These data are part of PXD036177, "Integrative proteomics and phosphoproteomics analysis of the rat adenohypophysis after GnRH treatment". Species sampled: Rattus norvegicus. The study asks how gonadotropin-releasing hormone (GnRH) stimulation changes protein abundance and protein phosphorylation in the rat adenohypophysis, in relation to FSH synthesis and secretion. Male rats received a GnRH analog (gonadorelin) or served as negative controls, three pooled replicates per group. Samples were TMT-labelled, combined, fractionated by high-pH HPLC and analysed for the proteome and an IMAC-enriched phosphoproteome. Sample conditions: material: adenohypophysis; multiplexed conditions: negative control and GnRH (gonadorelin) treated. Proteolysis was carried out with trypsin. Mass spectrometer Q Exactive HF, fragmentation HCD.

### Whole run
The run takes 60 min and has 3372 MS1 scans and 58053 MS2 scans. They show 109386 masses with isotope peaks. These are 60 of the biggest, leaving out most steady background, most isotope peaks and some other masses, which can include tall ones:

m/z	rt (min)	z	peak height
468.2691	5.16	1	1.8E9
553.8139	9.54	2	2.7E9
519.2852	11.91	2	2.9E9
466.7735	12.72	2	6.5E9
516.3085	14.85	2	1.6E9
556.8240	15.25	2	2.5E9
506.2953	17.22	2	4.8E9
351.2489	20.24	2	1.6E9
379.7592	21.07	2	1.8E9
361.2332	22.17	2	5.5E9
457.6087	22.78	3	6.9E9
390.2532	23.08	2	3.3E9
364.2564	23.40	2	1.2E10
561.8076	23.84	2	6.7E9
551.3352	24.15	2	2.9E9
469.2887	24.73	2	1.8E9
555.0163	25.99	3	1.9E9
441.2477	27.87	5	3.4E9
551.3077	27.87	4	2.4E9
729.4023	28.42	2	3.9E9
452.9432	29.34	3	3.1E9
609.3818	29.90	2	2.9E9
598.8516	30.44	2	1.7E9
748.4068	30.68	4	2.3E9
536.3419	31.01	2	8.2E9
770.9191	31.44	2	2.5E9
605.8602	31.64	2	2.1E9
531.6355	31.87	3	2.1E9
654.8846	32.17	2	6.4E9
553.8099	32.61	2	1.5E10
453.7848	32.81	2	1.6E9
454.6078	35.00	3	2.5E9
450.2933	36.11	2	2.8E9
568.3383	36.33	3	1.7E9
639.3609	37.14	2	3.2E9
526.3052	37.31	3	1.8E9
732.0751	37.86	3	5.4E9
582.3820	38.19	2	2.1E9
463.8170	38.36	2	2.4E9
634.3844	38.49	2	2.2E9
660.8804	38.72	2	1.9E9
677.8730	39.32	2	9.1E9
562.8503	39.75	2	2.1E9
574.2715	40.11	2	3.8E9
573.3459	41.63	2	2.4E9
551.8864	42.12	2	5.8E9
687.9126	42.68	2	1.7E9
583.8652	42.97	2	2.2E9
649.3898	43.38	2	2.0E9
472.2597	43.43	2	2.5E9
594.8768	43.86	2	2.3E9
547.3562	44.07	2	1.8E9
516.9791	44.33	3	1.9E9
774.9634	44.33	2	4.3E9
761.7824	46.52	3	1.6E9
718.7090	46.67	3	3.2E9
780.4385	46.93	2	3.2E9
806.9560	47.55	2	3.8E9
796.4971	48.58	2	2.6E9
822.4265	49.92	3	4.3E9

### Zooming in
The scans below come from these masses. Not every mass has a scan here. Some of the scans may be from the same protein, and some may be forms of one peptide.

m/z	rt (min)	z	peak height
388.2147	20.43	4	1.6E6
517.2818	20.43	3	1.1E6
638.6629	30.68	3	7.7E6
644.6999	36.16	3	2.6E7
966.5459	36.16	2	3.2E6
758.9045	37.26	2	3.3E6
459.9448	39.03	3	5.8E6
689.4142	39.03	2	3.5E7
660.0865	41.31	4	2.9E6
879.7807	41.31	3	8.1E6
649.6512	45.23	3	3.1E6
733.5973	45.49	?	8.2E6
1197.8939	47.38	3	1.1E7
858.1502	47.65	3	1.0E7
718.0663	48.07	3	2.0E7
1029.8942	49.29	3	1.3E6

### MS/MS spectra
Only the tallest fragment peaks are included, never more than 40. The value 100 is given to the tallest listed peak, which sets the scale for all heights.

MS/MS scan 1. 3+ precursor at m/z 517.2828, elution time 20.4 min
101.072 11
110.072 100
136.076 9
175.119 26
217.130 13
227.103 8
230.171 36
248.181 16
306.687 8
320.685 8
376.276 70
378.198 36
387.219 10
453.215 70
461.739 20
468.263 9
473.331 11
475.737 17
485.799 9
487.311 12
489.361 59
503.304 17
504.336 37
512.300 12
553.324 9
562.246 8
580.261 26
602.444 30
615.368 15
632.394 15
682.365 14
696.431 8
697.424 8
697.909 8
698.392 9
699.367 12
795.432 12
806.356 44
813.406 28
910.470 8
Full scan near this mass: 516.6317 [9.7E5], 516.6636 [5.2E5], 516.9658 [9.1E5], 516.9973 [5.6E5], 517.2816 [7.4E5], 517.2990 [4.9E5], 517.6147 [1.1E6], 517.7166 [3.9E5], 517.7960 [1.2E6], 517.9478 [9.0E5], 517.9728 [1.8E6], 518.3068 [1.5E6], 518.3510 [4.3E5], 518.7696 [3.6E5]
Top hit: [TMT6plex]-SVSHDLEQLHR (firm, 99%)
Source protein: TAF6-like RNA polymerase II p300/CBP-associated factor-associated factor 65 kDa subunit 6L (Taf6l, A0A9K3Y8B8)
Assignments: 175.119: y1 | 553.324: y4 | 682.365: y5 | 910.470: y7 | 503.304: b3 | 320.685: b4 2+ | 378.198: b5 2+ | 101.072: Imm-Q | 110.072: Imm-H | 230.171: whole tag

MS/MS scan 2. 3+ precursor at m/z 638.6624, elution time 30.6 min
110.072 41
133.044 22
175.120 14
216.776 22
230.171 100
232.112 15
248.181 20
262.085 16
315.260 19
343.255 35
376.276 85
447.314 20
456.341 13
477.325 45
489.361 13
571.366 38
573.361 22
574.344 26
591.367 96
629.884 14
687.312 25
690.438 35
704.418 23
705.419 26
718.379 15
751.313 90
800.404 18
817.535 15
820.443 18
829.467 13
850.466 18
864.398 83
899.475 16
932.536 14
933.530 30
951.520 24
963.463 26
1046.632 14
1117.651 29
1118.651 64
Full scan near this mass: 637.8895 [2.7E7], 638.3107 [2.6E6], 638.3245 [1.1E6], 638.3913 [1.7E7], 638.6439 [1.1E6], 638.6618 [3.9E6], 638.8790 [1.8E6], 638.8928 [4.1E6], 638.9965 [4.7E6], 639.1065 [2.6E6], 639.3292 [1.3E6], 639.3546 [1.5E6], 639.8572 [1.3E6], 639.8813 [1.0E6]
Top hit: [TMT6plex]-M[Oxidation]DGSDIVTC[Carbamidomethyl]VNTK[TMT6plex] (firm, 99%)
Source protein: Complement factor H (Cfh, Q91YB6)
Assignments: 376.276: y1 | 477.325: y2 | 591.367: y3 | 690.438: y4 | 850.466: y5 | 951.520: y6 | 751.313: b5 | 864.398: b6 | 963.463: b7 | 573.361: y3-H2O | 574.344: y3-NH3 | 687.312: b5-CH4SO | 800.404: b6-CH4SO | 262.085: TC[Carbamidomethyl] internal | 133.044: Imm-C(cam) | 230.171: whole tag

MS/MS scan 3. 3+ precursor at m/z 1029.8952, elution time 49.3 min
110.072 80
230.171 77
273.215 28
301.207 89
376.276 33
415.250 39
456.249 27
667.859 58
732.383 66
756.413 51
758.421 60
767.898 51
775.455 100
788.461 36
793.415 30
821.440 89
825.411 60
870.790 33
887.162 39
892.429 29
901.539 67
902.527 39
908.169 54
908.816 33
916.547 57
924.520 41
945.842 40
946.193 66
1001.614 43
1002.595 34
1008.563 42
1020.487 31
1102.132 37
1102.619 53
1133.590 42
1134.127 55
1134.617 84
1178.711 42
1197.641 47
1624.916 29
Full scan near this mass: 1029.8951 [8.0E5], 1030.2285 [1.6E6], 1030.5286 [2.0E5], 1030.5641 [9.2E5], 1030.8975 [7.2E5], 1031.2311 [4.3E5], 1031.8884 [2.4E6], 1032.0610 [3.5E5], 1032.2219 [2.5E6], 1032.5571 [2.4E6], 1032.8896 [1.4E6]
Top hit: [TMT6plex]-APM[Oxidation]VNPTLGAHEADFLK[TMT6plex]PSGTLISF (fair, 80%) / [TMT6plex]-AP[Oxidation]MVNPTLGAHEADFLK[TMT6plex]PSGTLISF (speculative, 5%)
Source protein: proton-translocating NAD(P)(+) transhydrogenase (Nnt, A0A8I6A0P0)
Assignments for the first candidate: 821.440: y8 | 1178.711: y9 | 1624.916: y13 | 301.207: b1 | 1197.641: b10 | 667.859: b11 2+ | 732.383: b12 2+ | 767.898: b13 2+ | 825.411: b14 2+ | 1134.127: b17 2+ | 273.215: a1 | 1008.563: precursor-CH4SO 3+ | 456.249: PSGTL internal | 110.072: Imm-H | 230.171: whole tag

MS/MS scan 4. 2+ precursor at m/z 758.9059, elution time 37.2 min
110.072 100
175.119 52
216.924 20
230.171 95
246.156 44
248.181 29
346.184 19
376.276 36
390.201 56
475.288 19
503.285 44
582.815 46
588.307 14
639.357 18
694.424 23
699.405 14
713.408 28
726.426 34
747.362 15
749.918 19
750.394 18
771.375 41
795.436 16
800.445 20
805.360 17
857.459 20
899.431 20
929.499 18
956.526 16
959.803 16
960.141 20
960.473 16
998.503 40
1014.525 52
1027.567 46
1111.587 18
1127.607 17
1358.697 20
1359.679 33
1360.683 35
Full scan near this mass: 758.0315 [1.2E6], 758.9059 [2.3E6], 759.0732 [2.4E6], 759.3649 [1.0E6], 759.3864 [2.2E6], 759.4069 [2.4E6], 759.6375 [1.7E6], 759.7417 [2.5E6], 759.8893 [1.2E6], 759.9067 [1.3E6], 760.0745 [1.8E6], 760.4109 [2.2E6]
Top hit: [TMT6plex]-C[Carbamidomethyl]LPVTELENGR (firm, 99%)
Source protein: Complement factor H (Cfh, Q91YB6)
Assignments: 175.119: y1 | 346.184: y3 | 588.307: y5 | 1014.525: y9 | 1127.607: y10 | 390.201: b1 | 503.285: b2 | 699.405: b4 | 929.499: b6 | 475.288: a2 | 750.394: precursor-NH3 2+ | 230.171: whole tag

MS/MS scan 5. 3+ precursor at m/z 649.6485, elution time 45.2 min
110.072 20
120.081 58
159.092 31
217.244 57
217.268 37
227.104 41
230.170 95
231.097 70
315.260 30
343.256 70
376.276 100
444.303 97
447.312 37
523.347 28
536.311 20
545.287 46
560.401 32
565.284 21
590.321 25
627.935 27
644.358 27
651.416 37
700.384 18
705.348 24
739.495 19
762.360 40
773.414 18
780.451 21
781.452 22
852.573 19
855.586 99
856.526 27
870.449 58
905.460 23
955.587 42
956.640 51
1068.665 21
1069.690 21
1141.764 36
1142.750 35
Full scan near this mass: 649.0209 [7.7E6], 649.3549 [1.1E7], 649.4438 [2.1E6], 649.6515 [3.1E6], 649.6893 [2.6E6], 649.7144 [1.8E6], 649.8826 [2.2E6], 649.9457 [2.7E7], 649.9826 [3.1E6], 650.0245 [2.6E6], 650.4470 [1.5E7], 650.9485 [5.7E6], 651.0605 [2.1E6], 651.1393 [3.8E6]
Top hit: [TMT6plex]-C[Carbamidomethyl]TVN[Deamidated]GWEPEVPC[Carbamidomethyl]LR (good, 85%)
Source protein: Complement factor H (Cfh, Q91YB6)
Assignments: 545.287: y4 | 644.358: y5 | 870.449: y7 | 590.321: b3 | 705.348: b4 | 762.360: b5 | 159.092: Imm-W | 230.170: whole tag

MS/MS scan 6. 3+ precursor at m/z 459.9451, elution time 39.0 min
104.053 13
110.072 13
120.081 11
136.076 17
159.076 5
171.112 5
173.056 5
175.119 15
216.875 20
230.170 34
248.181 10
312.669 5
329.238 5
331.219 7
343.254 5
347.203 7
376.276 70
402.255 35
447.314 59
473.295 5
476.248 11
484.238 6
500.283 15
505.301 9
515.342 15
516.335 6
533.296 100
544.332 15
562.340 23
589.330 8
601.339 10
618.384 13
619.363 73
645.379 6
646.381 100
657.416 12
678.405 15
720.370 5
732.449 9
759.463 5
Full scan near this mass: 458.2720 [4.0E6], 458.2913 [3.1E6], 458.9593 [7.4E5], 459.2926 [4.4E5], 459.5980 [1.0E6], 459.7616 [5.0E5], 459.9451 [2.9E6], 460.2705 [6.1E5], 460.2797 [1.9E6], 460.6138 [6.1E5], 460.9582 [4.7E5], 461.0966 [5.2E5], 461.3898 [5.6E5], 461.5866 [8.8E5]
Top hit: [TMT6plex]-TAMLLGDAK[TMT6plex] (firm, 99%)
Source protein: proton-translocating NAD(P)(+) transhydrogenase (Nnt, A0A8I6A0P0)
Assignments: 376.276: y1 | 447.314: y2 | 562.340: y3 | 619.363: y4 | 732.449: y5 | 331.219: b1 | 402.255: b2 | 533.296: b3 | 646.381: b4 | 759.463: b5 | 544.332: y3-H2O | 505.301: a3 | 618.384: a4 | 171.112: LG internal | 173.056: GD internal | 104.053: Imm-M | 230.170: whole tag

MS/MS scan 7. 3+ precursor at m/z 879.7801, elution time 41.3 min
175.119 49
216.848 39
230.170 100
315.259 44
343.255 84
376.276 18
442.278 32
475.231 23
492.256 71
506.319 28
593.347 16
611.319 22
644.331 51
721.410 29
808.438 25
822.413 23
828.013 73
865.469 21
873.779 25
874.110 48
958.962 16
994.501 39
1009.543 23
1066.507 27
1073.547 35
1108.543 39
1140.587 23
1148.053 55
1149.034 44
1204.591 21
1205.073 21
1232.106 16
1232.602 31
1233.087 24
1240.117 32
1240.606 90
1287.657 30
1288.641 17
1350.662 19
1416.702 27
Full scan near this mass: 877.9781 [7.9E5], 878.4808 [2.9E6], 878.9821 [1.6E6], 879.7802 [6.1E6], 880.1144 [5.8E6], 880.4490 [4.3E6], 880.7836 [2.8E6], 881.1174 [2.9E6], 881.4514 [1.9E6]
Top hit: [TMT6plex]-IYSQSGENIEFMC[Carbamidomethyl]K[TMT6plex]PGYR (firm, 99%)
Source protein: Complement factor H (Cfh, Q91YB6)
Assignments: 175.119: y1 | 492.256: y4 | 1009.543: y6 | 1140.587: y7 | 1287.657: y8 | 644.331: y8 2+ | 1416.702: y9 | 822.413: y11 2+ | 958.962: y14 2+ | 1066.507: y16 2+ | 1148.053: y17 2+ | 343.255: b1 | 506.319: b2 | 593.347: b3 | 721.410: b4 | 808.438: b5 | 865.469: b6 | 994.501: b7 | 1108.543: b8 | 1350.662: b10 | 1073.547: b14 2+ | 1232.106: b17 2+ | 475.231: y4-NH3 | 1204.591: b9-NH3 | 315.259: a1 | 873.779: precursor-H2O 3+ | 874.110: precursor-NH3 3+ | 230.170: whole tag | 1232.602: b17 2+ 13C

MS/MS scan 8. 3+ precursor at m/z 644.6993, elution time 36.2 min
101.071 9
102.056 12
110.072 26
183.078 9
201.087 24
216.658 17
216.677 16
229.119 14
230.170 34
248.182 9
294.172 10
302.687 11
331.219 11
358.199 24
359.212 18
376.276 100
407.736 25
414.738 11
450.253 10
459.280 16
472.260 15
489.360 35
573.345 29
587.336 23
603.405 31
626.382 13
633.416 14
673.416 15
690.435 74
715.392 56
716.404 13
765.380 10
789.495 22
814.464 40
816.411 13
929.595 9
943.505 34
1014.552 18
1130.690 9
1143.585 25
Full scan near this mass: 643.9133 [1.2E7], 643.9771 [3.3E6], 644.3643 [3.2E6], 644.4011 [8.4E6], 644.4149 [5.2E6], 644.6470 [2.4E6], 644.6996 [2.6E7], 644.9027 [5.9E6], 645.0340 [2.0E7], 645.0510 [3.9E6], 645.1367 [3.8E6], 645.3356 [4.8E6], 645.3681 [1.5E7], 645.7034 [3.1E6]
Top hit: [TMT6plex]-TQQQVEAEVSNIK[TMT6plex] (firm, 99%)
Source protein: COP9 (Constitutive photomorphogenic) homolog, subunit 7b (Arabidopsis thaliana) (Predicted), isoform CRA_b (Cops7b, A6JWJ3)
Assignments: 376.276: y1 | 489.360: y2 | 603.405: y3 | 690.435: y4 | 331.219: b1 | 459.280: b2 | 587.336: b3 | 715.392: b4 | 814.464: b5 | 943.505: b6 | 1014.552: b7 | 1143.585: b8 | 183.078: EA-H2O internal | 201.087: EA internal | 229.119: VE internal | 101.071: Imm-Q | 102.056: Imm-E | 230.170: whole tag

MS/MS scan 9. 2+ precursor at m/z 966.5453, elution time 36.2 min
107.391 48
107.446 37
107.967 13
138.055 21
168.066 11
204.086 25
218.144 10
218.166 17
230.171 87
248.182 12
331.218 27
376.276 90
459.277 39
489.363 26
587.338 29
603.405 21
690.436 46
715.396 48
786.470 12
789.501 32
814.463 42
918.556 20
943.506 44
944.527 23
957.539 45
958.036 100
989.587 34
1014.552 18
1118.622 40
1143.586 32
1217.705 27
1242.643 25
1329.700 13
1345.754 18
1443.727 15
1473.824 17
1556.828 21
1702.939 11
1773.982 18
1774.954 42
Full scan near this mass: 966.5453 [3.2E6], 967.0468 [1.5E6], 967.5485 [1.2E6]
Same neutral mass as scan 8, at another charge and at about the same time. The peaks in common include that scan's b5, b6, b7, b8, y1, y2, y3 and y4.
Top hit: [TMT6plex]-TQQQVEAEVSNIK[TMT6plex] (firm, 99%)
Source protein: COP9 (Constitutive photomorphogenic) homolog, subunit 7b (Arabidopsis thaliana) (Predicted), isoform CRA_b (Cops7b, A6JWJ3)
Assignments: 376.276: y1 | 489.363: y2 | 603.405: y3 | 690.436: y4 | 789.501: y5 | 918.556: y6 | 989.587: y7 | 1118.622: y8 | 1217.705: y9 | 1345.754: y10 | 1473.824: y11 | 331.218: b1 | 459.277: b2 | 587.338: b3 | 715.396: b4 | 814.463: b5 | 943.506: b6 | 1014.552: b7 | 1143.586: b8 | 1242.643: b9 | 1329.700: b10 | 1443.727: b11 | 1556.828: b12 | 786.470: a5 | 957.539: precursor-H2O 2+ | 958.036: precursor-NH3 2+ | 230.171: whole tag

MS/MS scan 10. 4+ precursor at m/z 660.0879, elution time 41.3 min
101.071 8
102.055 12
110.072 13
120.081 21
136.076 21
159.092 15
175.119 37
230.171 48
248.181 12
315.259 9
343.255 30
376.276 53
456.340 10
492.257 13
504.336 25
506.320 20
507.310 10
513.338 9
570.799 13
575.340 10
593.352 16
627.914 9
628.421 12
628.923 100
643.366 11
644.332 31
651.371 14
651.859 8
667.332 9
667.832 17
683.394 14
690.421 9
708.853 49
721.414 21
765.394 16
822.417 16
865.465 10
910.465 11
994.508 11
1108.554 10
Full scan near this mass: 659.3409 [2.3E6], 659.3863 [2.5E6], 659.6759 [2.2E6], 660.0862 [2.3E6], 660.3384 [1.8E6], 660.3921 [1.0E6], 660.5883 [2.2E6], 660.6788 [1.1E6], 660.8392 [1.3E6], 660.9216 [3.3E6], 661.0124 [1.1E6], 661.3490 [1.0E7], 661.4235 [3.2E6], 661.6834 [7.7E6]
The same neutral mass as scan 7, at another charge and at about the same time. Recurring here: that scan's b4, b6, b7, b8, y1, y4, y8 2+ and y11 2+.
Top hit: [TMT6plex]-IYSQSGENIEFMC[Carbamidomethyl]K[TMT6plex]PGYR (firm, 99%)
Source protein: Complement factor H (Cfh, Q91YB6)
Assignments: 175.119: y1 | 492.257: y4 | 570.799: y7 2+ | 644.332: y8 2+ | 708.853: y9 2+ | 765.394: y10 2+ | 822.417: y11 2+ | 343.255: b1 | 506.320: b2 | 593.352: b3 | 721.414: b4 | 865.465: b6 | 994.508: b7 | 1108.554: b8 | 575.340: b3-H2O | 315.259: a1 | 101.071: Imm-Q | 102.055: Imm-E | 120.081: Imm-F | 136.076: Imm-Y | 230.171: whole tag

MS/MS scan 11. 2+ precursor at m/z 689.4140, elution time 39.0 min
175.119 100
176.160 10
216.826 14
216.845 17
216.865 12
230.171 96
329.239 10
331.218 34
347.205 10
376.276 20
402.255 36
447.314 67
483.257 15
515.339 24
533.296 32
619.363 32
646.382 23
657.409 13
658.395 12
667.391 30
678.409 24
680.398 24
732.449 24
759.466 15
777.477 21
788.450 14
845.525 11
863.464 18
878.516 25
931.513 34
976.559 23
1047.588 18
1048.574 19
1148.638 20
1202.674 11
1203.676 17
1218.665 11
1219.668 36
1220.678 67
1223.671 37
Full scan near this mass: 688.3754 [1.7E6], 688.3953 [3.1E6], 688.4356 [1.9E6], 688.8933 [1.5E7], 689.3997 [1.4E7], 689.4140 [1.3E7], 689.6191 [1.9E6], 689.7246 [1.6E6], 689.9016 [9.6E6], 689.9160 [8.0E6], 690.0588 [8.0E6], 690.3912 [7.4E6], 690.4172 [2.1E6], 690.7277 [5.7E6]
Same neutral mass as scan 6, at another charge and at about the same time. Recurring here: that scan's b2, b3, b4, b5, y1, y2, y4 and y5.
Top hit: [TMT6plex]-TAMLLGDAK[TMT6plex] (firm, 99%)
Source protein: proton-translocating NAD(P)(+) transhydrogenase (Nnt, A0A8I6A0P0)
Assignments: 376.276: y1 | 447.314: y2 | 619.363: y4 | 732.449: y5 | 845.525: y6 | 976.559: y7 | 331.218: b1 | 402.255: b2 | 533.296: b3 | 646.382: b4 | 759.466: b5 | 931.513: b7 | 680.398: precursor-H2O 2+ | 230.171: whole tag

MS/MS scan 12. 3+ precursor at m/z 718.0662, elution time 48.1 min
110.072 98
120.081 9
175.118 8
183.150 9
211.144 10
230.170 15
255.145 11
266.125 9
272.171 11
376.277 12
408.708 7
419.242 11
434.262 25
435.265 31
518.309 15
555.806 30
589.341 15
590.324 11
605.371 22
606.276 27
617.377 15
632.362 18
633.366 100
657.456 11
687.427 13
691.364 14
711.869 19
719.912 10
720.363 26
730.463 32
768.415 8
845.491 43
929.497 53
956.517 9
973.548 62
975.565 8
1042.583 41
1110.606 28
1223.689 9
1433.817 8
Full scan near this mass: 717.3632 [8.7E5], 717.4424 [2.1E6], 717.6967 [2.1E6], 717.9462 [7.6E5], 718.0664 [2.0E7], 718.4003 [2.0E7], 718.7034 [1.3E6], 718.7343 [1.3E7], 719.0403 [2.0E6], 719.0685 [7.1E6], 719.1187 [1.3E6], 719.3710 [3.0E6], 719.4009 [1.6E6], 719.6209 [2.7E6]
Top hit: [TMT6plex]-EC[Carbamidomethyl]SIPLLHQDLVVFPR (firm, 99%)
Source protein: Complement factor H (Cfh, Q91YB6)
Assignments: 175.118: y1 | 272.171: y2 | 419.242: y3 | 518.309: y4 | 617.377: y5 | 730.463: y6 | 845.491: y7 | 973.548: y8 | 1110.606: y9 | 555.806: y9 2+ | 1223.689: y10 | 1433.817: y12 | 606.276: b3 | 929.497: b6 | 1042.583: b7 | 590.324: b8 2+ | 711.869: b10 2+ | 768.415: b11 2+ | 255.145: y2-NH3 | 956.517: y8-NH3 | 183.150: IP-CO internal | 211.144: IP internal | 266.125: HQ internal | 110.072: Imm-H | 120.081: Imm-F | 230.170: whole tag

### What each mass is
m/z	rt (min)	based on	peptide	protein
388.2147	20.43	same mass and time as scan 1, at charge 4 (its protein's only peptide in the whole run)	[TMT6plex]-SVSHDLEQLHR	Taf6l (rests on one peptide)
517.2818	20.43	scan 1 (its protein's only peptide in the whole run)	[TMT6plex]-SVSHDLEQLHR	Taf6l (rests on one peptide)
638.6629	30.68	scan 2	[TMT6plex]-M[Oxidation]DGSDIVTC[Carbamidomethyl]VNTK[TMT6plex]	Cfh
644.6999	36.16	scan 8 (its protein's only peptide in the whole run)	[TMT6plex]-TQQQVEAEVSNIK[TMT6plex]	Cops7b (rests on one peptide)
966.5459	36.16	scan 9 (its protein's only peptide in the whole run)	[TMT6plex]-TQQQVEAEVSNIK[TMT6plex]	Cops7b (rests on one peptide)
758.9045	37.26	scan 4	[TMT6plex]-C[Carbamidomethyl]LPVTELENGR	Cfh
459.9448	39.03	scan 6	[TMT6plex]-TAMLLGDAK[TMT6plex]	Nnt
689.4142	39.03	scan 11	[TMT6plex]-TAMLLGDAK[TMT6plex]	Nnt
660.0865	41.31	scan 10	[TMT6plex]-IYSQSGENIEFMC[Carbamidomethyl]K[TMT6plex]PGYR	Cfh
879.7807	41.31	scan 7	[TMT6plex]-IYSQSGENIEFMC[Carbamidomethyl]K[TMT6plex]PGYR	Cfh
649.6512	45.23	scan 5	[TMT6plex]-C[Carbamidomethyl]TVN[Deamidated]GWEPEVPC[Carbamidomethyl]LR	Cfh
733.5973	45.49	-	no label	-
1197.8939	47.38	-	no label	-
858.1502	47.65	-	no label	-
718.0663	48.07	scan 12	[TMT6plex]-EC[Carbamidomethyl]SIPLLHQDLVVFPR	Cfh
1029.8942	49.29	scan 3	[TMT6plex]-APM[Oxidation]VNPTLGAHEADFLK[TMT6plex]PSGTLISF (site uncertain)	Nnt

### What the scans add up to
- Scans 2, 4, 5, 7, 10 and 12: 5 peptides of Complement factor H (Cfh, Q91YB6). These scans cover residues 146-156, 374-387, 568-583, 1030-1042 and 1196-1213 of its 1236 residues.
- Scans 3, 6 and 11: 2 peptides of proton-translocating NAD(P)(+) transhydrogenase (Nnt, A0A8I6A0P0). These scans cover residues 185-209 and 1117-1125 of its 1141 residues.